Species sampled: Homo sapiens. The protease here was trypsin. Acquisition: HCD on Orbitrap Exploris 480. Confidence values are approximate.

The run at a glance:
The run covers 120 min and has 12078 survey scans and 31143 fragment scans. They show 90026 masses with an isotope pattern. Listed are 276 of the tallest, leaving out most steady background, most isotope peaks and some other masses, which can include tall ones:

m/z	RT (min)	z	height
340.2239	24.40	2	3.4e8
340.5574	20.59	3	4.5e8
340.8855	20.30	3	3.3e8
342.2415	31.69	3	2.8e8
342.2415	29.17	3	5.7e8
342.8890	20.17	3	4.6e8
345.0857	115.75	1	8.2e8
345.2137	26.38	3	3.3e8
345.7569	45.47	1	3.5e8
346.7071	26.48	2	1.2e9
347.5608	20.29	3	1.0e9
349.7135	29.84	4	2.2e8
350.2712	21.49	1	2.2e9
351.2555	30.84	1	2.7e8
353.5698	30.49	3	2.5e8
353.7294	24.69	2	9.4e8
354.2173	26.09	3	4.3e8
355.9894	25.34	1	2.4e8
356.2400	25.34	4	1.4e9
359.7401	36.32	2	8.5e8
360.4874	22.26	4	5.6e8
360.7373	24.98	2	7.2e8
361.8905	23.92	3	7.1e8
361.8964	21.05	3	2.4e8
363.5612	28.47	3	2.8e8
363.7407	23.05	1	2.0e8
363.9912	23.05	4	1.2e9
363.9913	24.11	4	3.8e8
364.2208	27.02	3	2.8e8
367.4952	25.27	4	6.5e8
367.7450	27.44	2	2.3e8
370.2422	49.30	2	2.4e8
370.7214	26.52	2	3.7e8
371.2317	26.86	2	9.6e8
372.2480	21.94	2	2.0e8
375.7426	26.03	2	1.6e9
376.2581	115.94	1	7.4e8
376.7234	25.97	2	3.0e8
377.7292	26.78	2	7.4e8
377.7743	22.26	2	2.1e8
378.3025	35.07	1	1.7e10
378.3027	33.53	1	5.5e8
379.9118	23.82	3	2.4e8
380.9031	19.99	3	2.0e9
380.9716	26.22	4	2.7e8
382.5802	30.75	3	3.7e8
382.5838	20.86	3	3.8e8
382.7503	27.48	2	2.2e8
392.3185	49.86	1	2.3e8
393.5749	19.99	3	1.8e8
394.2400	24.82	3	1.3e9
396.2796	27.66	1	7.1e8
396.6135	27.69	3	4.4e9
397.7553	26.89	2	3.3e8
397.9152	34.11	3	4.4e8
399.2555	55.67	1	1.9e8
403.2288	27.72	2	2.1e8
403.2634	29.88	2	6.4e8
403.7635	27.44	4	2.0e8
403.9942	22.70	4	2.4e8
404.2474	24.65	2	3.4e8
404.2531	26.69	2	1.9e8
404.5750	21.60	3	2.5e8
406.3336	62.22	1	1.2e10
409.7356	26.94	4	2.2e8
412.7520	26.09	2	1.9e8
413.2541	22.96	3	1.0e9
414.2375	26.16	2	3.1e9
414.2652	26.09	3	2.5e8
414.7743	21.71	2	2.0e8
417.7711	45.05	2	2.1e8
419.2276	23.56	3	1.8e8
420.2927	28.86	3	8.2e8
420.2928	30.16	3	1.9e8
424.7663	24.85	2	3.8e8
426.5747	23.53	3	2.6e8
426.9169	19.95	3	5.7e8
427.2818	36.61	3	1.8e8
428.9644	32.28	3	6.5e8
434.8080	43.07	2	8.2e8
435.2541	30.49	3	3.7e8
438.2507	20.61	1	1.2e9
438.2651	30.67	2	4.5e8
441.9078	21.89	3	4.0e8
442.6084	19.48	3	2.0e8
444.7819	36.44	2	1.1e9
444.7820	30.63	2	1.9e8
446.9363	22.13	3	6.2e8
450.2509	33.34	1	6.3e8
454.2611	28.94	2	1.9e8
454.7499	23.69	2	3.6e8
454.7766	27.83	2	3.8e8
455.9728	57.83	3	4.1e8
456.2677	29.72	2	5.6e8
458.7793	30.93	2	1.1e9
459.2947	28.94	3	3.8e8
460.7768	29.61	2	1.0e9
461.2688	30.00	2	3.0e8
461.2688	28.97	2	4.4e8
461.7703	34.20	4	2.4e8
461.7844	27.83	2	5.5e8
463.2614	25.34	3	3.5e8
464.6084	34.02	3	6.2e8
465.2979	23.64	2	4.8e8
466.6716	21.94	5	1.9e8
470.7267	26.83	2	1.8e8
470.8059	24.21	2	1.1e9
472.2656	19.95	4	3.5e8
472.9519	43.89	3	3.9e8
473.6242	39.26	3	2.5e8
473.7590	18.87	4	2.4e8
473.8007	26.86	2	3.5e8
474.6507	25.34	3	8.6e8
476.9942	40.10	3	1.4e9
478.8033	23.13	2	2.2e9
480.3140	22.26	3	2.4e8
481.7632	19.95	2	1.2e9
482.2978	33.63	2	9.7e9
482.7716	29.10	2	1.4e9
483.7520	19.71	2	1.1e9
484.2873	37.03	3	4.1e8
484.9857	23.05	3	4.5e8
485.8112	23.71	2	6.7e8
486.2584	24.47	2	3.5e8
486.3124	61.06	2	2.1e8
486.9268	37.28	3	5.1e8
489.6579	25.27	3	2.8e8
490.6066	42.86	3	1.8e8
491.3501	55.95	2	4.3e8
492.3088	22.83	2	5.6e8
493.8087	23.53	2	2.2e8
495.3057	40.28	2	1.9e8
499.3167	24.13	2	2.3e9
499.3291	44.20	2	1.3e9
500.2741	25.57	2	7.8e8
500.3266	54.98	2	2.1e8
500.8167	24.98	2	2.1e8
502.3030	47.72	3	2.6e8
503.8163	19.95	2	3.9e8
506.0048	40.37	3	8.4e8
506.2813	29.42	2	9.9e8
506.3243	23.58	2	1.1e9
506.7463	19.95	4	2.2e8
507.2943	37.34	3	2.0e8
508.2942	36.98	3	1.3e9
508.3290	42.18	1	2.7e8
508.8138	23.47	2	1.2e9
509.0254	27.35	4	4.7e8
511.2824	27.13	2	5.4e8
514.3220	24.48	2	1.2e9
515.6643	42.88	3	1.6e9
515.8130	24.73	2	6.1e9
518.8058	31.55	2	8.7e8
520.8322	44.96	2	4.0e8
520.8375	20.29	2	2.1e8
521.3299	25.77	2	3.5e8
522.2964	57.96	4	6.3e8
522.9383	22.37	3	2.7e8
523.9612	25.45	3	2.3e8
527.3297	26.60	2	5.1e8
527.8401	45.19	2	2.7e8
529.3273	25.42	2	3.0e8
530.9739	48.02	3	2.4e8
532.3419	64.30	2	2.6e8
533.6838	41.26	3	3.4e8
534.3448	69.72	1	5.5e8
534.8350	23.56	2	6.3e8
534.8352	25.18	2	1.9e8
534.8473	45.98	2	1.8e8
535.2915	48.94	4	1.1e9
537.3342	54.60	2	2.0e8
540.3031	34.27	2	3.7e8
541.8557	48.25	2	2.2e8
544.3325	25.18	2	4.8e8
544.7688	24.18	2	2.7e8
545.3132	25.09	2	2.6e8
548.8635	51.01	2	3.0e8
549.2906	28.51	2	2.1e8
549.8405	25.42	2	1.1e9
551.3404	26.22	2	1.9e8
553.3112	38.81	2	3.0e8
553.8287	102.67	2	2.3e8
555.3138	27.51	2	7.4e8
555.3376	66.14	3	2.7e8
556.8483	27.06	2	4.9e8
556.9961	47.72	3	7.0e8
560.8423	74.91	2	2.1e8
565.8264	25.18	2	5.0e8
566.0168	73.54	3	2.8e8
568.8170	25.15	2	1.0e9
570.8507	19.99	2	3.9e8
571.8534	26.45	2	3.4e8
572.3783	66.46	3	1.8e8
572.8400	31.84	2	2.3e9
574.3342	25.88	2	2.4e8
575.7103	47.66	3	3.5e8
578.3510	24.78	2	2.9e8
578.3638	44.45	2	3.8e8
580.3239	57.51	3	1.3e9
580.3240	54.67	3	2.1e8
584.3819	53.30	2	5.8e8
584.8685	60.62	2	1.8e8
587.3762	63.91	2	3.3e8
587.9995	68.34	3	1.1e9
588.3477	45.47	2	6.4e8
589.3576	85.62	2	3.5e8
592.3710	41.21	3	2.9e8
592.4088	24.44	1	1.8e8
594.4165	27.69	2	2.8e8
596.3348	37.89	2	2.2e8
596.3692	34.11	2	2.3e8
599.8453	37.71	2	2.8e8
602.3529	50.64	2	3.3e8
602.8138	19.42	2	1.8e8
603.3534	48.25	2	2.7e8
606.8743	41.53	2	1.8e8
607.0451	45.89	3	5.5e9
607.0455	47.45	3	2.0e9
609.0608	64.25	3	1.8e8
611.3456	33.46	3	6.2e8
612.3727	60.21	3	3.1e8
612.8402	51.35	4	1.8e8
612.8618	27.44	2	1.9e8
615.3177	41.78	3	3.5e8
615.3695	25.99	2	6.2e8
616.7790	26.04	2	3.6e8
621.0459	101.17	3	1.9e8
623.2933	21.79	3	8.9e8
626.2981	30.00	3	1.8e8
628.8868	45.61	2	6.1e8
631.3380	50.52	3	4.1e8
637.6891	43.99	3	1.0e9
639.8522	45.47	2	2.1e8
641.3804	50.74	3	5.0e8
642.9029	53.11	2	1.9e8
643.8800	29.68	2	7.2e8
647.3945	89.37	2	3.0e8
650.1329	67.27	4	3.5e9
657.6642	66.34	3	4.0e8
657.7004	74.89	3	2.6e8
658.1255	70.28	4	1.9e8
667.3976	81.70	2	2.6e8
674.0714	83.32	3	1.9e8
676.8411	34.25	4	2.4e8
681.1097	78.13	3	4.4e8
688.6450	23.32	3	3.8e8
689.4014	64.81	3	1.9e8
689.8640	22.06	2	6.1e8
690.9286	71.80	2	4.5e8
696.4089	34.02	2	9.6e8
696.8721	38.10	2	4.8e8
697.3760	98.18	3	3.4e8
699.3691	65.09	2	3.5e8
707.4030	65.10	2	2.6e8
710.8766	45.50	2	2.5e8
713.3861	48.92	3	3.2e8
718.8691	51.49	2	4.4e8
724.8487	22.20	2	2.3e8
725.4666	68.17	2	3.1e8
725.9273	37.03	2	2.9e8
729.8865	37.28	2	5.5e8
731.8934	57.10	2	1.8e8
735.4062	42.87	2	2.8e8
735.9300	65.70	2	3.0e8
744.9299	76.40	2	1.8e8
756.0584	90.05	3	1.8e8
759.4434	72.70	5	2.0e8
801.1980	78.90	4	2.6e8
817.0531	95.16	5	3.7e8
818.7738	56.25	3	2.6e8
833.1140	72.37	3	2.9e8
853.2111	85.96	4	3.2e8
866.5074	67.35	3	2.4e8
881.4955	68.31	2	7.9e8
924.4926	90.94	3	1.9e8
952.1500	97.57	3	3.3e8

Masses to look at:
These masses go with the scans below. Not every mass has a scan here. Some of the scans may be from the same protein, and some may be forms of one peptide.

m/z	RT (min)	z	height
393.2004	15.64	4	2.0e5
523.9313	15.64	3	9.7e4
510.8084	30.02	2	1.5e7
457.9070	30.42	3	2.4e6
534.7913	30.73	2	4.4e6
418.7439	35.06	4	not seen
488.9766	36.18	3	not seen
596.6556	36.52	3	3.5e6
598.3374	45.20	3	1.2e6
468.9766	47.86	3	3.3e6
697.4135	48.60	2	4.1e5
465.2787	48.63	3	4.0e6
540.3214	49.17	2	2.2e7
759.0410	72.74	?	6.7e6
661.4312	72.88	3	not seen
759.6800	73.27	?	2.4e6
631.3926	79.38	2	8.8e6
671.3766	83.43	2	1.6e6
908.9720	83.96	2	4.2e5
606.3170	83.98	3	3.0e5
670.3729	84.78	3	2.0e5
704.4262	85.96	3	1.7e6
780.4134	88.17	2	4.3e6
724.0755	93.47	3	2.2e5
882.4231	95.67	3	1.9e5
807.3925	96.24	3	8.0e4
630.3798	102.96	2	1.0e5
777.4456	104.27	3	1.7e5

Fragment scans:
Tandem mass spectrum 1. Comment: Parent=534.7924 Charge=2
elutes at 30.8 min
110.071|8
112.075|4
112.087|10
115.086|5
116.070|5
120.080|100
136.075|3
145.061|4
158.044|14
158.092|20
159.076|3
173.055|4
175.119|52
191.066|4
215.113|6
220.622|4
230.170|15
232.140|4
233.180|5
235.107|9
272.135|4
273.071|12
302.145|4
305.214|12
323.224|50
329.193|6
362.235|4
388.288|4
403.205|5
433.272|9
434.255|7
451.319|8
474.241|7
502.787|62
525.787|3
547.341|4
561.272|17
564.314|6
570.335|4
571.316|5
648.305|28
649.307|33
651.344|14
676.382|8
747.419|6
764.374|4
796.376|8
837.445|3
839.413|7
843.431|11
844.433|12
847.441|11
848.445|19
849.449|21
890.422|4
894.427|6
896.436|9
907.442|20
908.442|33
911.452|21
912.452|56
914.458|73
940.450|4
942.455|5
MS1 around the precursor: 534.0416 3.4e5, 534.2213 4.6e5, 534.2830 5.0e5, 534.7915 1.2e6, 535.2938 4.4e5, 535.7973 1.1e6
Ranking:
#1 [+304.2071]-GAMSVSGR - 0.90
Peak annotations: 175.119 (y(1) +R), 232.140 (y(2) +G), 362.235 (b(1) +[+304.2071]-G), 433.272 (b(2) +A), 564.314 (b(3) +M), 651.344 (b(4) +S), 837.445 (b(6) +VS), 158.092 (y(1)-NH3), 215.113 (y(2)-NH3), 302.145 (y(3)-NH3), 525.787 (precursor-H2O^2+), 112.087 (imm. R-NH3), 305.214 (intact tag)

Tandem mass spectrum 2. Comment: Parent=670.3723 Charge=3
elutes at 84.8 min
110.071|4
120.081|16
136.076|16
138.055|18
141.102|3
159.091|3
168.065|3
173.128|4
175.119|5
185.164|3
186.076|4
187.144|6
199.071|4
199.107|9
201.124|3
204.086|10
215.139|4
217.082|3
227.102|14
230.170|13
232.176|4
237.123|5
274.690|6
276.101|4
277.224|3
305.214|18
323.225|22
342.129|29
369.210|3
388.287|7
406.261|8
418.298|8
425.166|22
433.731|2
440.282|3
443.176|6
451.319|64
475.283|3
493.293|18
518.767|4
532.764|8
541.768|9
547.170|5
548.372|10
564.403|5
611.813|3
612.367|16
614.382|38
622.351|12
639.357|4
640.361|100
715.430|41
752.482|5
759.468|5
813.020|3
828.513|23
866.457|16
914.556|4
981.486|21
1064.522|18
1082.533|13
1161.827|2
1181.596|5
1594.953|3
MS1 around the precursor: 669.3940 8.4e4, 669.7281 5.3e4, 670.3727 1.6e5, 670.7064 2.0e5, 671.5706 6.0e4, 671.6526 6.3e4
Ranking:
#1 [+304.2071]-TSFPEDTVITYK[+304.2071] - 0.99
Peak annotations: 451.319 (y(1) +K[+304.2071]), 614.382 (y(2) +Y), 715.430 (y(3) +T), 828.513 (y(4) +I), 406.261 (b(1) +[+304.2071]-T), 493.293 (b(2) +S), 640.361 (b(3) +F), 866.457 (b(5) +PE), 981.486 (b(6) +D), 1082.533 (b(7) +T), 1181.596 (b(8) +V), 475.283 (b(2)-H2O), 622.351 (b(3)-H2O), 1064.522 (b(7)-H2O), 612.367 (a(3)), 173.128 (int(TV-CO)), 187.144 (int(IT-CO)), 199.071 (int(DT-H2O)), 199.107 (int(PE-CO)), 201.124 (int(TV)), 215.139 (int(IT)), 217.082 (int(DT)), 227.102 (int(PE)), 342.129 (int(PED)), 443.176 (int(PEDT)), 120.081 (imm. F), 136.076 (imm. Y), 305.214 (intact tag)

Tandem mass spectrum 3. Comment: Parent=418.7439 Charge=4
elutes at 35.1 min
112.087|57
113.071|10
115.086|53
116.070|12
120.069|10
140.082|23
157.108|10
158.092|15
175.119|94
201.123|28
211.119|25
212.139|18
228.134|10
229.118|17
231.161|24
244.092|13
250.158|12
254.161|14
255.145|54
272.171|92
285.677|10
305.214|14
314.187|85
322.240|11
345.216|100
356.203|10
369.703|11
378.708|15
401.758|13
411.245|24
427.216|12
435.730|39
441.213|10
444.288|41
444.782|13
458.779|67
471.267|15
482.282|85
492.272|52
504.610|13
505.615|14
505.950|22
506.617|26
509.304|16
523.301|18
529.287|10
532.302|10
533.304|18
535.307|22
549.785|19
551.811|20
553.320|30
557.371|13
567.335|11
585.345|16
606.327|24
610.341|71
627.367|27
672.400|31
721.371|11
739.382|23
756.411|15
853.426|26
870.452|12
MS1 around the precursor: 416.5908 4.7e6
Ranking:
#1 [+304.2071]-RLDINEGAARPR - 0.99
Peak annotations: 175.119 (y(1) +R), 272.171 (y(2) +P), 250.158 (y(4)^2+ +AR), 285.677 (y(5)^2+ +A), 627.367 (y(6) +G), 314.187 (y(6)^2+), 756.411 (y(7) +E), 378.708 (y(7)^2+), 870.452 (y(8) +N), 435.730 (y(8)^2+), 492.272 (y(9)^2+ +I), 549.785 (y(10)^2+ +D), 606.327 (y(11)^2+ +L), 231.161 (b(1)^2+ +[+304.2071]-R), 345.216 (b(3)^2+ +LD), 401.758 (b(4)^2+ +I), 458.779 (b(5)^2+ +N), 523.301 (b(6)^2+ +E), 551.811 (b(7)^2+ +G), 157.108 (y(1)-H2O), 158.092 (y(1)-NH3), 254.161 (y(2)-H2O), 255.145 (y(2)-NH3), 411.245 (y(3)-NH3), 482.282 (y(4)-NH3), 553.320 (y(5)-NH3), 610.341 (y(6)-NH3), 739.382 (y(7)-NH3), 369.703 (y(7)-H2O^2+), 853.426 (y(8)-NH3), 427.216 (y(8)-NH3^2+), 557.371 (b(2)-NH3), 672.400 (b(3)-NH3), 201.123 (int(LD-CO)), 228.134 (int(IN)), 229.118 (int(LD)), 244.092 (int(NE)), 356.203 (int(GAAR)), 112.087 (imm. R-NH3), 305.214 (intact tag)

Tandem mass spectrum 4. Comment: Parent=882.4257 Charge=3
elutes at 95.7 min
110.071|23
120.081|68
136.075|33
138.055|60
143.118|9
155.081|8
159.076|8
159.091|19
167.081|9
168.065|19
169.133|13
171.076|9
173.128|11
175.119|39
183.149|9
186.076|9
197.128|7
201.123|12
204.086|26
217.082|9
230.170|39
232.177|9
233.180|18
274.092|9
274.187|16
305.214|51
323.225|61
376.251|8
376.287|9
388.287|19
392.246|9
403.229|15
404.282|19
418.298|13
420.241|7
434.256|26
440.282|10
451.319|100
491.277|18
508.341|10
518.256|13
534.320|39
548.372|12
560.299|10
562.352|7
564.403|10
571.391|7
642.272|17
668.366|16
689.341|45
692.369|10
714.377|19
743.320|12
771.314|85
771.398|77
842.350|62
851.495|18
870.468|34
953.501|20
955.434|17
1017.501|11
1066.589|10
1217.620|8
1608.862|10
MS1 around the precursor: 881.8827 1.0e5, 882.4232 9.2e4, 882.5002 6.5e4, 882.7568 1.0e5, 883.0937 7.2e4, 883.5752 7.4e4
Ranking:
#1 [+304.2071]-EGC[+47.9847]EAIVDTGTSLM[+15.9949]VGPVDEVR - 0.90
Peak annotations: 175.119 (y(1) +R), 274.187 (y(2) +V), 403.229 (y(3) +E), 518.256 (y(4) +D), 714.377 (y(6) +PV), 771.398 (y(7) +G), 870.468 (y(8) +V), 1017.501 (y(9) +M[+15.9949]), 1217.620 (y(11) +SL), 434.256 (b(1) +[+304.2071]-E), 491.277 (b(2) +G), 642.272 (b(3) +C[+47.9847]), 771.314 (b(4) +E), 842.350 (b(5) +A), 955.434 (b(6) +I), 953.501 (y(9)-CH4SO), 1066.589 (y(10)-CH4SO), 743.320 (a(4)), 305.214 (intact tag)

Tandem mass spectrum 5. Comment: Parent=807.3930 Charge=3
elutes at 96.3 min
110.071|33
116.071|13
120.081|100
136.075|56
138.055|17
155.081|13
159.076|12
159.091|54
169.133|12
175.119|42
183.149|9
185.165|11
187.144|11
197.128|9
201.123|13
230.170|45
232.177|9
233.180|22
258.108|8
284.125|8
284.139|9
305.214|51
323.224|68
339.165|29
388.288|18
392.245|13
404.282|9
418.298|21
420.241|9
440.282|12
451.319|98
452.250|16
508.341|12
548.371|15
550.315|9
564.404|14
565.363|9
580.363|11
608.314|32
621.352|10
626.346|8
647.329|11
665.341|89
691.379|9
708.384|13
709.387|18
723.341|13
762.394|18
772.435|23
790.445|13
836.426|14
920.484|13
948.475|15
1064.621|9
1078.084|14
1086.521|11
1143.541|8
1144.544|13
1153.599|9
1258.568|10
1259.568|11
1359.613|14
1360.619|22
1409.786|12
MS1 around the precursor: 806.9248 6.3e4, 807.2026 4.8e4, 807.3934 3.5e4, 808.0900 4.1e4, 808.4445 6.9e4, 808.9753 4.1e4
Ranking:
#1 [+304.2071]-STGDPWLTDGSYLDGTGFAR - 0.99
Peak annotations: 175.119 (y(1) +R), 608.314 (y(6)), 723.341 (y(7) +D), 836.426 (y(8) +L), 1086.521 (y(10) +SY), 1143.541 (y(11) +G), 1258.568 (y(12) +D), 1359.613 (y(13) +T), 392.245 (b(1) +[+304.2071]-S), 550.315 (b(3) +TG), 665.341 (b(4) +D), 762.394 (b(5) +P), 948.475 (b(6) +W), 647.329 (b(4)-H2O), 920.484 (a(6)), 120.081 (imm. F), 136.075 (imm. Y), 159.091 (imm. W), 305.214 (intact tag), 1259.568 (y(12) iso1), 1360.619 (y(13) iso1)

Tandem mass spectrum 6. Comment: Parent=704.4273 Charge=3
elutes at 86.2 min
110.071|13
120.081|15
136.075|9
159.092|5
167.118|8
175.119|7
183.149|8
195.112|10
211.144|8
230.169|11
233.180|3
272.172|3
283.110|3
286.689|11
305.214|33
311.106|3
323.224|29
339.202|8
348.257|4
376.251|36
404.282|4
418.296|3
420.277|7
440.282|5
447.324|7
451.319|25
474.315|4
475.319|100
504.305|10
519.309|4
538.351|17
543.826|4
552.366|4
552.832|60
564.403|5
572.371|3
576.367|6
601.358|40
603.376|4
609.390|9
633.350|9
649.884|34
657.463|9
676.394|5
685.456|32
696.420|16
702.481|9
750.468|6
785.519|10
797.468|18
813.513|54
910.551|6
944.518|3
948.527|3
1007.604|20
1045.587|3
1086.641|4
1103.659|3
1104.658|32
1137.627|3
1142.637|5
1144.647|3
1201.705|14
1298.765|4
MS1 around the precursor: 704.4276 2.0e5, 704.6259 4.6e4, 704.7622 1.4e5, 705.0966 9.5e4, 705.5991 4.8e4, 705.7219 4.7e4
Ranking:
#1 [+304.2071]-AVPLQPPPPLTSASK[+304.2071] - 0.99
Peak annotations: 451.319 (y(1) +K[+304.2071]), 538.351 (y(2) +S), 609.390 (y(3) +A), 696.420 (y(4) +S), 797.468 (y(5) +T), 504.305 (y(7)^2+ +PL), 552.832 (y(8)^2+ +P), 601.358 (y(9)^2+ +P), 1298.765 (y(10) +P), 649.884 (y(10)^2+), 376.251 (b(1) +[+304.2071]-A), 475.319 (b(2) +V), 572.371 (b(3) +P), 685.456 (b(4) +L), 813.513 (b(5) +Q), 1086.641 (y(8)-H2O), 543.826 (y(8)-H2O^2+), 348.257 (a(1)), 447.324 (a(2)), 657.463 (a(4)), 785.519 (a(5)), 167.118 (int(PP-CO)), 183.149 (int(PL-CO)), 195.112 (int(PP)), 211.144 (int(PL)), 339.202 (int(PLQ)), 305.214 (intact tag)

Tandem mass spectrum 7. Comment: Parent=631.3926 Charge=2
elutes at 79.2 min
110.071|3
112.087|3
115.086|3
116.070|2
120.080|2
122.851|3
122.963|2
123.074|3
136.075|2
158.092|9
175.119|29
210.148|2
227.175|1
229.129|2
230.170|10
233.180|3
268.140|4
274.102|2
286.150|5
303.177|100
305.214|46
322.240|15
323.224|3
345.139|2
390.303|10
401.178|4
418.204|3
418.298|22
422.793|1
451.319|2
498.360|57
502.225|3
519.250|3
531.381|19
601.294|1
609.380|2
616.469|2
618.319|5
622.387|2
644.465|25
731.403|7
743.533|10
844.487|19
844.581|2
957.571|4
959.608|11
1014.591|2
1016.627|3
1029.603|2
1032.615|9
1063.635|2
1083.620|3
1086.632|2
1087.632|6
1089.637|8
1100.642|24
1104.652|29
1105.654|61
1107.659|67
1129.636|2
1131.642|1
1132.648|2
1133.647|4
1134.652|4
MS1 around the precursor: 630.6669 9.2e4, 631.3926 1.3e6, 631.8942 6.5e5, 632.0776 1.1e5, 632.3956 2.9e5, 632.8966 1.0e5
Ranking:
#1 [+304.2071]-ILLVTDGAR - 0.99
Peak annotations: 175.119 (y(1) +R), 303.177 (y(3) +GA), 418.204 (y(4) +D), 519.250 (y(5) +T), 618.319 (y(6) +V), 731.403 (y(7) +L), 844.487 (y(8) +L), 418.298 (b(1) +[+304.2071]-I), 531.381 (b(2) +L), 644.465 (b(3) +L), 743.533 (b(4) +V), 844.581 (b(5) +T), 959.608 (b(6) +D), 1016.627 (b(7) +G), 158.092 (y(1)-NH3), 229.129 (y(2)-NH3), 286.150 (y(3)-NH3), 401.178 (y(4)-NH3), 502.225 (y(5)-NH3), 601.294 (y(6)-NH3), 390.303 (a(1)), 616.469 (a(3)), 622.387 (precursor-H2O^2+), 227.175 (int(LL)), 274.102 (int(TDG)), 345.139 (int(TDGA)), 112.087 (imm. R-NH3), 305.214 (intact tag)

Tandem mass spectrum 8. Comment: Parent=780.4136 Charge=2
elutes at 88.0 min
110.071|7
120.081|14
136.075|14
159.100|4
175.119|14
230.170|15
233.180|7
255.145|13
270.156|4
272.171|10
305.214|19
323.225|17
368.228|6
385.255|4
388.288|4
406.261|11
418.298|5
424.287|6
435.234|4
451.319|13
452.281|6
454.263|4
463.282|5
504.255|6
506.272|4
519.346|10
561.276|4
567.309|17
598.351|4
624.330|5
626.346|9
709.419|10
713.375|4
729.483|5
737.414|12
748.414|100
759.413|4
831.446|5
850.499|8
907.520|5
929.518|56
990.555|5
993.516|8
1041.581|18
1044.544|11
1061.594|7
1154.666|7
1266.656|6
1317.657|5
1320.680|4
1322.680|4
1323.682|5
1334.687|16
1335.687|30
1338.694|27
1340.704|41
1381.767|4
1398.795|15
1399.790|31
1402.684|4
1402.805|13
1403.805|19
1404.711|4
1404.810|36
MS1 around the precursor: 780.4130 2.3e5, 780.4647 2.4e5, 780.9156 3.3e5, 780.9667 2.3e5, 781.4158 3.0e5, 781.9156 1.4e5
Ranking:
#1 [+304.2071]-FDGILGM[+15.9949]AYPR - 0.99
Peak annotations: 175.119 (y(1) +R), 272.171 (y(2) +P), 435.234 (y(3) +Y), 506.272 (y(4) +A), 993.516 (y(9)), 452.281 (b(1) +[+304.2071]-F), 567.309 (b(2) +D), 624.330 (b(3) +G), 737.414 (b(4) +I), 850.499 (b(5) +L), 907.520 (b(6) +G), 255.145 (y(2)-NH3), 759.413 (y(7)-CH4SO), 929.518 (y(9)-CH4SO), 1044.544 (y(10)-CH4SO), 990.555 (b(7)-CH4SO), 1061.594 (b(8)-CH4SO), 424.287 (a(1)), 709.419 (a(4)), 748.414 (precursor-CH4SO^2+), 120.081 (imm. F), 136.075 (imm. Y), 305.214 (intact tag)

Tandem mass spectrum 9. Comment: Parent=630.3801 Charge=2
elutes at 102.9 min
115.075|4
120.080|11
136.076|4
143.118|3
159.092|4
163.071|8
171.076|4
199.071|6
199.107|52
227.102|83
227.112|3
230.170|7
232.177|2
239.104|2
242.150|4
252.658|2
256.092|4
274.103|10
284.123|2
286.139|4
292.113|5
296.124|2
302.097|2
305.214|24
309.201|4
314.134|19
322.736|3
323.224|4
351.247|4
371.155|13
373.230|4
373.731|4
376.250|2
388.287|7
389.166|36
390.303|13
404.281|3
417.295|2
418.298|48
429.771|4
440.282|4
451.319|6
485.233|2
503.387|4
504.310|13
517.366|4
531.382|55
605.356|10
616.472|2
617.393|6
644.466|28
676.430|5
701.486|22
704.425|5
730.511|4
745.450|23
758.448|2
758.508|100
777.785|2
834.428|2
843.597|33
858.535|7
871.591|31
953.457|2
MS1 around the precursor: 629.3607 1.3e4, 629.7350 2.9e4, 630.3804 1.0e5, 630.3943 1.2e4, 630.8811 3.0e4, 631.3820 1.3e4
Ranking:
#1 [+304.2071]-LLLGGLPESG - 0.99
Peak annotations: 163.071 (y(2) +SG), 292.113 (y(3) +E), 389.166 (y(4) +P), 418.298 (b(1) +[+304.2071]-L), 531.382 (b(2) +L), 644.466 (b(3) +L), 701.486 (b(4) +G), 758.508 (b(5) +G), 871.591 (b(6) +L), 274.103 (y(3)-H2O), 371.155 (y(4)-H2O), 390.303 (a(1)), 503.387 (a(2)), 616.472 (a(3)), 730.511 (a(5)), 843.597 (a(6)), 199.107 (int(PE-CO)), 227.102 (int(PE)), 296.124 (int(PES-H2O)), 314.134 (int(PES)), 305.214 (intact tag)

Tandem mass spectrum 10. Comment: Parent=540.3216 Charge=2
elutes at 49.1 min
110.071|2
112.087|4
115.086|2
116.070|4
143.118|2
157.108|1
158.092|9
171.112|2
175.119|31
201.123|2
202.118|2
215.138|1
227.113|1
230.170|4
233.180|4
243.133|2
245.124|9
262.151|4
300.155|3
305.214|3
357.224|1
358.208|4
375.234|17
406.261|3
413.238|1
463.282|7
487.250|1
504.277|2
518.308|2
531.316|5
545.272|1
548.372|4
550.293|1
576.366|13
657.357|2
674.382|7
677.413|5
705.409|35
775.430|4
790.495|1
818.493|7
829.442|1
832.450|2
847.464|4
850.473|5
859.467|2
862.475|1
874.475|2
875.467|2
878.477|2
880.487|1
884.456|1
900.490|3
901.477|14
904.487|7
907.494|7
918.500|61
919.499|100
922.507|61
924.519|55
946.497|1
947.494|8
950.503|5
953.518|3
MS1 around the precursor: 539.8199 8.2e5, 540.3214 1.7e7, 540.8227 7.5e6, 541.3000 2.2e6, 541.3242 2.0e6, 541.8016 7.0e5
Ranking:
#1 [+304.2071]-TGLELSR - 0.99
Peak annotations: 175.119 (y(1) +R), 262.151 (y(2) +S), 375.234 (y(3) +L), 504.277 (y(4) +E), 674.382 (y(6) +GL), 406.261 (b(1) +[+304.2071]-T), 463.282 (b(2) +G), 576.366 (b(3) +L), 705.409 (b(4) +E), 818.493 (b(5) +L), 157.108 (y(1)-H2O), 158.092 (y(1)-NH3), 245.124 (y(2)-NH3), 357.224 (y(3)-H2O), 358.208 (y(3)-NH3), 487.250 (y(4)-NH3), 657.357 (y(6)-NH3), 548.372 (a(3)), 677.413 (a(4)), 790.495 (a(5)), 531.316 (precursor-H2O^2+), 300.155 (int(GLE)), 413.238 (int(GLEL)), 112.087 (imm. R-NH3), 305.214 (intact tag)

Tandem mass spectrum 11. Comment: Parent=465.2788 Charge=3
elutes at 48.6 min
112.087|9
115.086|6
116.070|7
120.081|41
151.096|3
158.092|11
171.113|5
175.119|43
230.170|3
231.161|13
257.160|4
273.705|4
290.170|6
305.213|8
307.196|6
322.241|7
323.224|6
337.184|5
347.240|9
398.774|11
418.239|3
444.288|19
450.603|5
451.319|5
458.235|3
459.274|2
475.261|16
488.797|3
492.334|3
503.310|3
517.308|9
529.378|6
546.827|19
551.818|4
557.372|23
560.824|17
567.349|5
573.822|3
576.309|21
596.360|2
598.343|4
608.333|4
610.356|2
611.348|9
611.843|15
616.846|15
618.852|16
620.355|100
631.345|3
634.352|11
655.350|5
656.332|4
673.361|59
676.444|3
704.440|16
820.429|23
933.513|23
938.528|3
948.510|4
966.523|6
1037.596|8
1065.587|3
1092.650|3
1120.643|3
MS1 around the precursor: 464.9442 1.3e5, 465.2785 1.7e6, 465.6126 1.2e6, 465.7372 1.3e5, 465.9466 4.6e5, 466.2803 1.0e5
Ranking:
#1 [+304.2071]-RLFPTGGSVR - 0.99
Peak annotations: 175.119 (y(1) +R), 418.239 (y(4) +GSV), 475.261 (y(5) +G), 576.309 (y(6) +T), 673.361 (y(7) +P), 337.184 (y(7)^2+), 820.429 (y(8) +F), 933.513 (y(9) +L), 231.161 (b(1)^2+ +[+304.2071]-R), 488.797 (b(6)^2+), 517.308 (b(7)^2+ +G), 1120.643 (b(8) +S), 560.824 (b(8)^2+), 610.356 (b(9)^2+ +V), 158.092 (y(1)-NH3), 257.160 (y(2)-NH3), 458.235 (y(5)-NH3), 655.350 (y(7)-H2O), 656.332 (y(7)-NH3), 557.372 (b(2)-NH3), 704.440 (b(3)-NH3), 551.818 (b(8)-H2O^2+), 1092.650 (a(8)), 459.274 (precursor-H2O^3+), 112.087 (imm. R-NH3), 120.081 (imm. F), 305.213 (intact tag)

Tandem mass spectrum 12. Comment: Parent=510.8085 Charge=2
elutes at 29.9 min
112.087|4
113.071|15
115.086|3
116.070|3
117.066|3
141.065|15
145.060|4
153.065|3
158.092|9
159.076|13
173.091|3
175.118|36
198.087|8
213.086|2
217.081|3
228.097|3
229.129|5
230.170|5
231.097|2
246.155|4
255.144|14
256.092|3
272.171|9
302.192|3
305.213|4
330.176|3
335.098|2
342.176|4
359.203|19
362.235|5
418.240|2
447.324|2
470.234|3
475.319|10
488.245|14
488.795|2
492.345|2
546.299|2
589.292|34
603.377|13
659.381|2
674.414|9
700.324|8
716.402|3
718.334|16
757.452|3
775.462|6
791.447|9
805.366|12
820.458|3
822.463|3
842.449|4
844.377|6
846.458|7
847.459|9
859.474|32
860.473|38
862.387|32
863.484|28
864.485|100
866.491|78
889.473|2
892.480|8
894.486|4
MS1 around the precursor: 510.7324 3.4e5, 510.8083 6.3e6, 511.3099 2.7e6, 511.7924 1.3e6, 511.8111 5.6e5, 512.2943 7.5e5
Ranking:
#1 [+304.2071]-GLQATAR - 0.99
Peak annotations: 175.118 (y(1) +R), 246.155 (y(2) +A), 418.240 (y(4) +AT), 546.299 (y(5) +Q), 659.381 (y(6) +L), 362.235 (b(1) +[+304.2071]-G), 475.319 (b(2) +L), 603.377 (b(3) +Q), 674.414 (b(4) +A), 775.462 (b(5) +T), 158.092 (y(1)-NH3), 229.129 (y(2)-NH3), 330.176 (y(3)-NH3), 757.452 (b(5)-H2O), 447.324 (a(2)), 112.087 (imm. R-NH3), 305.213 (intact tag)

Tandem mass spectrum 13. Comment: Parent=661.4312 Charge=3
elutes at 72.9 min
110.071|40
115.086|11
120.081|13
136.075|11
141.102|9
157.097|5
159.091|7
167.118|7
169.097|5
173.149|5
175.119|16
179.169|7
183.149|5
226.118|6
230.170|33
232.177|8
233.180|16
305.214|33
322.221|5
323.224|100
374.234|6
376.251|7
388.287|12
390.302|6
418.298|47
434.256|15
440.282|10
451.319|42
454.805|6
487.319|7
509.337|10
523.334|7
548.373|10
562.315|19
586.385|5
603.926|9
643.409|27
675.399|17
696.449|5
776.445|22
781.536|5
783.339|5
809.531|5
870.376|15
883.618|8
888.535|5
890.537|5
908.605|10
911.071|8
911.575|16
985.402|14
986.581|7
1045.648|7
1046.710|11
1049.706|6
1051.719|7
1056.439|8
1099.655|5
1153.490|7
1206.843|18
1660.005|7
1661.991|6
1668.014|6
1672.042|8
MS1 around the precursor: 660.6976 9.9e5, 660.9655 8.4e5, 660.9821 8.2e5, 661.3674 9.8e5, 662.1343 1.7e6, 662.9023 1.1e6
Ranking:
#1 [+304.2071]-EQLTPLIK[+304.2071]K[+304.2071] - 0.99
Peak annotations: 451.319 (y(1) +K[+304.2071]), 883.618 (y(2) +K[+304.2071]), 1206.843 (y(5) +PLI), 603.926 (y(5)^2+), 434.256 (b(1) +[+304.2071]-E), 562.315 (b(2) +Q), 675.399 (b(3) +L), 776.445 (b(4) +T), 986.581 (b(6) +PL), 305.214 (intact tag)
Further peaks fit a co-eluting peptide: [+304.2071]-LPQVSPADSGEYVC[+57.0215]R, charge 3, m/z 661.34; its peaks: 175.119 (y(1)), 643.409 (b(3)), 783.339 (y(6)), 870.376 (y(7)), 985.402 (y(8)), 1056.439 (y(9)), 1153.490 (y(10))

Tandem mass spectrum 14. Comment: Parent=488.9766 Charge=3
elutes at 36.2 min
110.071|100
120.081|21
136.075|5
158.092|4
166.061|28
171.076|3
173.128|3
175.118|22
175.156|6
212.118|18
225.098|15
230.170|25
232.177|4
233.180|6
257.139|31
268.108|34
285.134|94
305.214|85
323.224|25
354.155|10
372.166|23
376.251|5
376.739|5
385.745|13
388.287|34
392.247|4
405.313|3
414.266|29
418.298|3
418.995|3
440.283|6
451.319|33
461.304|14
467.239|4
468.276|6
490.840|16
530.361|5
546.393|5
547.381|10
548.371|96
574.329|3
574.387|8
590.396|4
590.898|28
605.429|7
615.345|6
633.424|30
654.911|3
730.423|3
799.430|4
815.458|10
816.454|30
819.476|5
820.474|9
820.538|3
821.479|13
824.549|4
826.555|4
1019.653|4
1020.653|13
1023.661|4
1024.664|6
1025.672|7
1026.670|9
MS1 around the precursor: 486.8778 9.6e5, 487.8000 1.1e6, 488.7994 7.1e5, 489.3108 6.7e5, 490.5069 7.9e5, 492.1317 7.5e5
Ranking:
#1 FHSLK[+304.2071]PK[+304.2071] - 0.99
Peak annotations: 451.319 (y(1) +K[+304.2071]), 548.371 (y(2) +P), 490.840 (y(3)^2+ +K[+304.2071]), 547.381 (y(4)^2+ +L), 590.898 (y(5)^2+ +S), 285.134 (b(2) +FH), 372.166 (b(3) +S), 530.361 (y(2)-H2O), 354.155 (b(3)-H2O), 467.239 (b(4)-H2O), 257.139 (a(2)), 225.098 (int(HS)), 546.393 (int(LK[+304.2071])), 633.424 (int(SLK[+304.2071])), 110.071 (imm. H), 120.081 (imm. F), 305.214 (intact tag)

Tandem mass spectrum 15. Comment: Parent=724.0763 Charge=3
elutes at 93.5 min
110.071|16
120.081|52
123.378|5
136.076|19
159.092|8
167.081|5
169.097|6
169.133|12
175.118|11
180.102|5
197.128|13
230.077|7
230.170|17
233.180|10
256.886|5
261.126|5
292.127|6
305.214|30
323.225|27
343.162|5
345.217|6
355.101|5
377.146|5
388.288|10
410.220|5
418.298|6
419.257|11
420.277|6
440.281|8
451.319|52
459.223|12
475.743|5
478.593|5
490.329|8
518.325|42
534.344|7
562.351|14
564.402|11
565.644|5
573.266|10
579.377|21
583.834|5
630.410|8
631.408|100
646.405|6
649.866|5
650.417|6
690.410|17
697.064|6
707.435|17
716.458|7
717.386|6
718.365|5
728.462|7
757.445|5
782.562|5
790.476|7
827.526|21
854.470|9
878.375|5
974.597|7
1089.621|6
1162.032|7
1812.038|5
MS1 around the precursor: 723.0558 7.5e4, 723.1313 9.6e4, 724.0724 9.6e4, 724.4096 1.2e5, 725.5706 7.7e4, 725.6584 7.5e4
Ranking:
#1 [+304.2071]-NVLPVFDNLM[+15.9949]QQK[+304.2071] - 0.99
Peak annotations: 451.319 (y(1) +K[+304.2071]), 579.377 (y(2) +Q), 707.435 (y(3) +Q), 854.470 (y(4) +M[+15.9949]), 419.257 (b(1) +[+304.2071]-N), 518.325 (b(2) +V), 631.408 (b(3) +L), 728.462 (b(4) +P), 827.526 (b(5) +V), 974.597 (b(6) +F), 1089.621 (b(7) +D), 562.351 (y(2)-NH3), 690.410 (y(3)-NH3), 790.476 (y(4)-CH4SO), 490.329 (a(2)), 169.133 (int(PV-CO)), 197.128 (int(PV)), 230.077 (int(DN)), 261.126 (int(LM[+15.9949])), 343.162 (int(DNL)), 377.146 (int(FDN)), 459.223 (int(PVFD)), 573.266 (int(PVFDN)), 120.081 (imm. F), 305.214 (intact tag)

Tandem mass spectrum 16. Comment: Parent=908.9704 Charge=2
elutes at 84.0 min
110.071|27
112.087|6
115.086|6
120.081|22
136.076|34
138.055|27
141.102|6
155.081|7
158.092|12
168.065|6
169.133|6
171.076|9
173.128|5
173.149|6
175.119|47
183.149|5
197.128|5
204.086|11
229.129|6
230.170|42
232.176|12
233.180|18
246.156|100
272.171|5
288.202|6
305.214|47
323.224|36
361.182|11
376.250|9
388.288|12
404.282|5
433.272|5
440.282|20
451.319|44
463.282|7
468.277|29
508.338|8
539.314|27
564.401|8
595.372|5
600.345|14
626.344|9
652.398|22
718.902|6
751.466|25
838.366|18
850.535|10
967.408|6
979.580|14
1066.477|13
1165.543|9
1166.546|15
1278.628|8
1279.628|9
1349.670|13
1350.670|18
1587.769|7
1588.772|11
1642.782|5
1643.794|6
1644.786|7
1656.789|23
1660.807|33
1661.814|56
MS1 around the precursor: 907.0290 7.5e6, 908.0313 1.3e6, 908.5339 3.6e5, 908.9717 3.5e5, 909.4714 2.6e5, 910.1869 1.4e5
Ranking:
#1 [+304.2071]-YALVVEYANEDAR - 0.99
Peak annotations: 175.119 (y(1) +R), 246.156 (y(2) +A), 361.182 (y(3) +D), 838.366 (y(7)), 967.408 (y(8) +E), 1066.477 (y(9) +V), 1165.543 (y(10) +V), 1278.628 (y(11) +L), 1349.670 (y(12) +A), 468.277 (b(1) +[+304.2071]-Y), 539.314 (b(2) +A), 652.398 (b(3) +L), 751.466 (b(4) +V), 850.535 (b(5) +V), 979.580 (b(6) +E), 158.092 (y(1)-NH3), 229.129 (y(2)-NH3), 440.282 (a(1)), 112.087 (imm. R-NH3), 136.076 (imm. Y), 305.214 (intact tag), 1279.628 (y(11) iso1), 1350.670 (y(12) iso1)

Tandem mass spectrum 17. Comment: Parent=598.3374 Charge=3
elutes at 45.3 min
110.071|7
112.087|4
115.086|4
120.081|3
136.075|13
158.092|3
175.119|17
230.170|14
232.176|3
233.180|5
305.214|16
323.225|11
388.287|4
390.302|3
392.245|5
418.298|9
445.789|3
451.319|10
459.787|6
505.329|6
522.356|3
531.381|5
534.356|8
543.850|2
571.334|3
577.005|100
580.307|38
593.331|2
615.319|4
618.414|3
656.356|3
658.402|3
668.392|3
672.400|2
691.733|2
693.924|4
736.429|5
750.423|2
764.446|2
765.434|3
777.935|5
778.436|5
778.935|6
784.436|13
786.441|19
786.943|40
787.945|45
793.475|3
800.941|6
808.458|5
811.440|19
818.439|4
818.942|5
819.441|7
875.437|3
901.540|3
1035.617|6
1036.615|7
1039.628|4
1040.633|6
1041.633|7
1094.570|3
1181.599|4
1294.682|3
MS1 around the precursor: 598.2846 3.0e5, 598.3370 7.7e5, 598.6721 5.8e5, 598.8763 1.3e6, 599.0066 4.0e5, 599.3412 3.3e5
Ranking:
#1 [+304.2071]-LLSGSRPVTQAGM[+15.9949]R - 0.90
Peak annotations: 175.119 (y(1) +R), 875.437 (y(8)), 418.298 (b(1) +[+304.2071]-L), 531.381 (b(2) +L), 618.414 (b(3) +S), 459.787 (b(6)^2+ +GSR), 672.400 (b(10)^2+), 736.429 (b(12)^2+ +AG), 158.092 (y(1)-NH3), 615.319 (y(6)-CH4SO), 811.440 (y(8)-CH4SO), 901.540 (b(6)-NH3), 800.941 (b(13)-H2O^2+), 390.302 (a(1)), 577.005 (precursor-CH4SO^3+), 112.087 (imm. R-NH3), 305.214 (intact tag)

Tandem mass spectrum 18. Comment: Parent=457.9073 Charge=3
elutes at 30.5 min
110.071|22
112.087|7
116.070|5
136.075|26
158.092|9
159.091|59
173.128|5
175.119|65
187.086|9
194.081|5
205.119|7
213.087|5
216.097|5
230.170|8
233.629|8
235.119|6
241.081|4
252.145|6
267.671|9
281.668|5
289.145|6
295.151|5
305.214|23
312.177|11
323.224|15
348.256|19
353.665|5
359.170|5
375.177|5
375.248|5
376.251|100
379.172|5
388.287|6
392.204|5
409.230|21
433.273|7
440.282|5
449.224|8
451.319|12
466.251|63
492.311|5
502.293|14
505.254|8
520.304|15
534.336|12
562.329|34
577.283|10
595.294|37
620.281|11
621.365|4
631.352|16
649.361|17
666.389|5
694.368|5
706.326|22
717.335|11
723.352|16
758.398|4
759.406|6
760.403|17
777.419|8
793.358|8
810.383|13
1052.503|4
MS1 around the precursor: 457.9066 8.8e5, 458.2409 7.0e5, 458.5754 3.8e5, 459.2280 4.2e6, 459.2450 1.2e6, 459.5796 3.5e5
Ranking:
#1 [+304.2071]-AWSQEGPHR - 0.99
Peak annotations: 175.119 (y(1) +R), 312.177 (y(2) +H), 409.230 (y(3) +P), 205.119 (y(3)^2+), 466.251 (y(4) +G), 233.629 (y(4)^2+), 595.294 (y(5) +E), 723.352 (y(6) +Q), 810.383 (y(7) +S), 376.251 (b(1) +[+304.2071]-A), 562.329 (b(2) +W), 649.361 (b(3) +S), 777.419 (b(4) +Q), 158.092 (y(1)-NH3), 295.151 (y(2)-NH3), 392.204 (y(3)-NH3), 449.224 (y(4)-NH3), 577.283 (y(5)-H2O), 289.145 (y(5)-H2O^2+), 706.326 (y(6)-NH3), 353.665 (y(6)-NH3^2+), 793.358 (y(7)-NH3), 631.352 (b(3)-H2O), 759.406 (b(4)-H2O), 348.256 (a(1)), 534.336 (a(2)), 621.365 (a(3)), 216.097 (int(SQ)), 235.119 (int(PH)), 110.071 (imm. H), 112.087 (imm. R-NH3), 159.091 (imm. W), 305.214 (intact tag)

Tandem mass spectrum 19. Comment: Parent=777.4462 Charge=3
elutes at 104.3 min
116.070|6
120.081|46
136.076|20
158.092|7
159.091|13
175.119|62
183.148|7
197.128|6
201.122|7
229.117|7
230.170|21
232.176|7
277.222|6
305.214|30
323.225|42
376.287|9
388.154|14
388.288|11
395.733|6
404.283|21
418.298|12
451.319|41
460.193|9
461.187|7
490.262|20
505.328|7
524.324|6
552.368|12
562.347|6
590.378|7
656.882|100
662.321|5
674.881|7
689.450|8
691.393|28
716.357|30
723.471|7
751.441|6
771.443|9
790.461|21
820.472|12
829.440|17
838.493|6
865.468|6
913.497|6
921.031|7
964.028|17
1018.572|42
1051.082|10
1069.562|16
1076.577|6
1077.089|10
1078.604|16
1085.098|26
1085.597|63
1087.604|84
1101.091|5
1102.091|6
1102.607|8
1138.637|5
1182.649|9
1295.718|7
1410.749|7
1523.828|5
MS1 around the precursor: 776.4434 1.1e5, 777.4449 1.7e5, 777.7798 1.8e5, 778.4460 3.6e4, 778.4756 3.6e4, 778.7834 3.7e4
Ranking:
#1 [+304.2071]-VTGEVLDILTRLPESVER - 0.99
Peak annotations: 175.119 (y(1) +R), 490.262 (y(4) +SVE), 716.357 (y(6) +PE), 829.440 (y(7) +L), 656.882 (y(11)^2+), 820.472 (y(14)^2+ +VLD), 913.497 (y(16)^2+ +GE), 964.028 (y(17)^2+ +T), 404.283 (b(1) +[+304.2071]-V), 505.328 (b(2) +T), 562.347 (b(3) +G), 691.393 (b(4) +E), 790.461 (b(5) +V), 1018.572 (b(7) +LD), 751.441 (b(11)^2+), 921.031 (b(14)^2+ +LPE), 1078.604 (b(17)^2+ +SVE), 158.092 (y(1)-NH3), 1069.562 (y(9)-NH3), 1182.649 (y(10)-NH3), 1295.718 (y(11)-NH3), 1410.749 (y(12)-NH3), 1523.828 (y(13)-NH3), 376.287 (a(1)), 771.443 (precursor-H2O^3+), 201.122 (int(EV-CO)), 229.117 (int(EV)), 305.214 (intact tag)

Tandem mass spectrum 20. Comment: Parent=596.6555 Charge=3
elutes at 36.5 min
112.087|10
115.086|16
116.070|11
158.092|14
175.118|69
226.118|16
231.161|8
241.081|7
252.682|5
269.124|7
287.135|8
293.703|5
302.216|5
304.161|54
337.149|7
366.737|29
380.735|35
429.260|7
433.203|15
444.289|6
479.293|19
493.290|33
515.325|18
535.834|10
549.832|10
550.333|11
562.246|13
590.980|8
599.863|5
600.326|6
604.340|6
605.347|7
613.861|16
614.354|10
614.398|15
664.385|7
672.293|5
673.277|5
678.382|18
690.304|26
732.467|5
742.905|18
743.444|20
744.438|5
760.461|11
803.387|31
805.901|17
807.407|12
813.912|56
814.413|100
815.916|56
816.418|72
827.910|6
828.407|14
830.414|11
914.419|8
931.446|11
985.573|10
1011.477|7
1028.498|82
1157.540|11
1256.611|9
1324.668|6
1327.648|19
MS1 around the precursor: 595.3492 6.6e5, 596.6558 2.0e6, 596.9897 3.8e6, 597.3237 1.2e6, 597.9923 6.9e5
Ranking:
#1 [+304.2071]-RAVEPQLQEEER - 0.99
Peak annotations: 175.118 (y(1) +R), 304.161 (y(2) +E), 433.203 (y(3) +E), 562.246 (y(4) +E), 690.304 (y(5) +Q), 803.387 (y(6) +L), 931.446 (y(7) +Q), 1028.498 (y(8) +P), 1157.540 (y(9) +E), 1256.611 (y(10) +V), 1327.648 (y(11) +A), 231.161 (b(1)^2+ +[+304.2071]-R), 760.461 (b(4) +AVE), 380.735 (b(4)^2+), 429.260 (b(5)^2+ +P), 985.573 (b(6) +Q), 493.290 (b(6)^2+), 549.832 (b(7)^2+ +L), 613.861 (b(8)^2+ +Q), 678.382 (b(9)^2+ +E), 742.905 (b(10)^2+ +E), 158.092 (y(1)-NH3), 287.135 (y(2)-NH3), 672.293 (y(5)-H2O), 673.277 (y(5)-NH3), 914.419 (y(7)-NH3), 1011.477 (y(8)-NH3), 515.325 (b(2)-NH3), 614.398 (b(3)-NH3), 605.347 (b(8)-NH3^2+), 732.467 (a(4)), 590.980 (precursor-NH3^3+), 226.118 (int(PQ)), 112.087 (imm. R-NH3), 550.333 (b(7)^2+ iso1)

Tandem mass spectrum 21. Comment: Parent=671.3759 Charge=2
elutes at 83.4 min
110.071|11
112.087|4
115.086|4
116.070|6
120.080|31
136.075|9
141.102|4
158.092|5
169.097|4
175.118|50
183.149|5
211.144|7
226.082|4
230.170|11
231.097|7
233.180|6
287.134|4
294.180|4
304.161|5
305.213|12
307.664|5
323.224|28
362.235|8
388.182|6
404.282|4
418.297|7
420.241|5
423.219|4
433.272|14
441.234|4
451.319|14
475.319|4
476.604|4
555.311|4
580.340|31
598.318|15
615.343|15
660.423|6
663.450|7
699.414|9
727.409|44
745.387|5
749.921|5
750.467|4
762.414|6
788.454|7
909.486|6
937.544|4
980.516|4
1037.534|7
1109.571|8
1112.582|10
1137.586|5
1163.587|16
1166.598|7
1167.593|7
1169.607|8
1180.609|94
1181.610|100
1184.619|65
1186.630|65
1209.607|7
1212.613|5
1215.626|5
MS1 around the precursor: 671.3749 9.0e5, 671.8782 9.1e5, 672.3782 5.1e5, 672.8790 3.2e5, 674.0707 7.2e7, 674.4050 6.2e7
Ranking:
#1 [+304.2071]-GAFFPLTER - 0.99
Peak annotations: 175.118 (y(1) +R), 304.161 (y(2) +E), 615.343 (y(5) +PLT), 762.414 (y(6) +F), 909.486 (y(7) +F), 980.516 (y(8) +A), 362.235 (b(1) +[+304.2071]-G), 433.272 (b(2) +A), 580.340 (b(3) +F), 727.409 (b(4) +F), 937.544 (b(6) +PL), 158.092 (y(1)-NH3), 287.134 (y(2)-NH3), 388.182 (y(3)-NH3), 598.318 (y(5)-NH3), 745.387 (y(6)-NH3), 699.414 (a(4)), 441.234 (int(PLTE)), 112.087 (imm. R-NH3), 120.080 (imm. F), 305.213 (intact tag)

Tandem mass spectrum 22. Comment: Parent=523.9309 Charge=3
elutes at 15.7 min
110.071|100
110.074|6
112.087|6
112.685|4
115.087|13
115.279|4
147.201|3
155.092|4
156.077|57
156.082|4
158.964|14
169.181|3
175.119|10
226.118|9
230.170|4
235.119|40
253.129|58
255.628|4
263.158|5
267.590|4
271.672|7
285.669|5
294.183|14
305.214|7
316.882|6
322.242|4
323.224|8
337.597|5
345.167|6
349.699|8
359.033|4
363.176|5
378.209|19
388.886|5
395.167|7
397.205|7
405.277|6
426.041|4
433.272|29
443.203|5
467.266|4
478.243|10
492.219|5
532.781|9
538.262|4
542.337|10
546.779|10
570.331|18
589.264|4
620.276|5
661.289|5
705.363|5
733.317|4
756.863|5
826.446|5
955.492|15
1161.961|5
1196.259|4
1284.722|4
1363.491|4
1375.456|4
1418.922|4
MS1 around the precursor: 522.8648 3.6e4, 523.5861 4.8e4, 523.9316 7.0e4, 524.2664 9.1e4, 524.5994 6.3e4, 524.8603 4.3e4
Ranking:
#1 [+304.2071]-QHQGAEHPQPH - 0.99
Peak annotations: 156.077 (y(1) +H), 253.129 (y(2) +P), 478.243 (y(4) +PQ), 433.272 (b(1) +[+304.2071]-Q), 570.331 (b(2) +H), 285.669 (b(2)^2+), 349.699 (b(3)^2+ +Q), 378.209 (b(4)^2+ +G), 826.446 (b(5) +A), 955.492 (b(6) +E), 546.779 (b(7)^2+ +H), 235.119 (y(2)-H2O), 363.176 (y(3)-H2O), 492.219 (y(9)-NH3^2+), 538.262 (b(7)-NH3^2+), 405.277 (a(1)), 542.337 (a(2)), 226.118 (int(PQ)), 395.167 (int(GAEH)), 110.071 (imm. H), 305.214 (intact tag)

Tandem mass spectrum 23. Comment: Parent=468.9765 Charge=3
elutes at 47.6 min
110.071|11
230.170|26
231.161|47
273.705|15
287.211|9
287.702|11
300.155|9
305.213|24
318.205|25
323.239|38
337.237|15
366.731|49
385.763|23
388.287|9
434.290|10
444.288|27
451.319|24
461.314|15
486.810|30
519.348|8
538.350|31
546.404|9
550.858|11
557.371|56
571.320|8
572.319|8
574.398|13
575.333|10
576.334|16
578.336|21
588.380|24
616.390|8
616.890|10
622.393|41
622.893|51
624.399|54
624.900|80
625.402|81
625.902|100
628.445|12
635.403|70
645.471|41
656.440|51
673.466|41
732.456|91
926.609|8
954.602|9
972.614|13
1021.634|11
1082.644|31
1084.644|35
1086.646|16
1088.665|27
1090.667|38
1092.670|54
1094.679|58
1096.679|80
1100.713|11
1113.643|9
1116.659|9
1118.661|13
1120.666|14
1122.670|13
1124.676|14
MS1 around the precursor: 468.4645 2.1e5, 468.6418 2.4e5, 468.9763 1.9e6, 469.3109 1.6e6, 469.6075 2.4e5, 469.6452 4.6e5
Ranking:
#1 [+304.2071]-RLVPPSK[+304.2071] - 0.99
Peak annotations: 451.319 (y(1) +K[+304.2071]), 538.350 (y(2) +S), 635.403 (y(3) +P), 318.205 (y(3)^2+), 732.456 (y(4) +P), 366.731 (y(4)^2+), 461.314 (b(1) +[+304.2071]-R), 231.161 (b(1)^2+), 574.398 (b(2) +L), 287.702 (b(2)^2+), 673.466 (b(3) +V), 337.237 (b(3)^2+), 385.763 (b(4)^2+ +P), 434.290 (b(5)^2+ +P), 954.602 (b(6) +S), 557.371 (b(2)-NH3), 656.440 (b(3)-NH3), 546.404 (a(2)), 645.471 (a(3)), 926.609 (a(6)), 305.213 (intact tag)

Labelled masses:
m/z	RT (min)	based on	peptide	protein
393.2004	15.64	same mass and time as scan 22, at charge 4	[+304.2071]-QHQGAEHPQPH	LAMA5
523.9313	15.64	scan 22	[+304.2071]-QHQGAEHPQPH	LAMA5
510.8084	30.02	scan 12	[+304.2071]-GLQATAR	LAMA5
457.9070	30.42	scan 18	[+304.2071]-AWSQEGPHR	LAMA5
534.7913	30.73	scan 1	[+304.2071]-GAMSVSGR	LAMA5
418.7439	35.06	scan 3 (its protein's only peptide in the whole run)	[+304.2071]-RLDINEGAARPR	EFHD1 (rests on one peptide)
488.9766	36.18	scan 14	FHSLK[+304.2071]PK[+304.2071]	EHD2 (or a close relative)
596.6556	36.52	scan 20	[+304.2071]-RAVEPQLQEEER	PLTP
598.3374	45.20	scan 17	[+304.2071]-LLSGSRPVTQAGM[+15.9949]R	CD55
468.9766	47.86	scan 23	[+304.2071]-RLVPPSK[+304.2071]	EHD2
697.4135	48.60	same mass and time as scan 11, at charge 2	[+304.2071]-RLFPTGGSVR	LAMA5
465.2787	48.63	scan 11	[+304.2071]-RLFPTGGSVR	LAMA5
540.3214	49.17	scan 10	[+304.2071]-TGLELSR	PLTP
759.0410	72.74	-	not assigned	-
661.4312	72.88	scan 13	[+304.2071]-EQLTPLIK[+304.2071]K[+304.2071]	APOA2
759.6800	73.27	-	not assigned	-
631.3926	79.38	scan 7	[+304.2071]-ILLVTDGAR	LAMA5
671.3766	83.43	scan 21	[+304.2071]-GAFFPLTER	PLTP
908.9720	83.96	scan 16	[+304.2071]-YALVVEYANEDAR	LAMA5
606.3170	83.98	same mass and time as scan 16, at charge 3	[+304.2071]-YALVVEYANEDAR	LAMA5
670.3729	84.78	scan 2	[+304.2071]-TSFPEDTVITYK[+304.2071]	CD55 (or a close relative)
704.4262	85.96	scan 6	[+304.2071]-AVPLQPPPPLTSASK[+304.2071]	LAMA5
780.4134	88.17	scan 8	[+304.2071]-FDGILGM[+15.9949]AYPR	CTSD
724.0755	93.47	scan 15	[+304.2071]-NVLPVFDNLM[+15.9949]QQK[+304.2071]	CTSD
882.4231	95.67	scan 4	[+304.2071]-EGC[+47.9847]EAIVDTGTSLM[+15.9949]VGPVDEVR	CTSD
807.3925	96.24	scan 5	[+304.2071]-STGDPWLTDGSYLDGTGFAR	LAMA5
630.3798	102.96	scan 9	[+304.2071]-LLLGGLPESG	LAMA5
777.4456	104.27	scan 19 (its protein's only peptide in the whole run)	[+304.2071]-VTGEVLDILTRLPESVER	FLOT1 (rests on one peptide)

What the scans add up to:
- Scans 1, 5, 6, 7, 9, 11, 12, 16, 18 and 22: 10 peptides of Laminin subunit alpha-5 (LAMA5, O15230). These scans cover residues 938-945, 1109-1121, 2934-2953, 3011-3025, 3079-3088, 3244-3253, 3307-3313 and 3437-3465 of its 3695 residues.
- Scans 2 and 17: 2 peptides of Isoform 1 of Complement decay-accelerating factor (CD55, P08174-2). These scans cover residues 53-64 and 358-371 of its 440 residues. 1 of the peptides could also come from a close relative.
- Scans 4, 8 and 15: 3 peptides of Cathepsin D (CTSD, P07339). These scans cover residues 195-205, 210-222 and 288-309 of its 412 residues.
- Scans 10, 20 and 21: 3 peptides of Phospholipid transfer protein (PLTP, P55058). These scans cover residues 127-133, 236-244 and 251-262 of its 493 residues.
- Scans 14 and 23: 2 peptides of EH domain-containing protein 2 (EHD2, Q9NZN4). These scans cover residues 371-377 and 529-535 of its 543 residues. 1 of the peptides could also come from a close relative.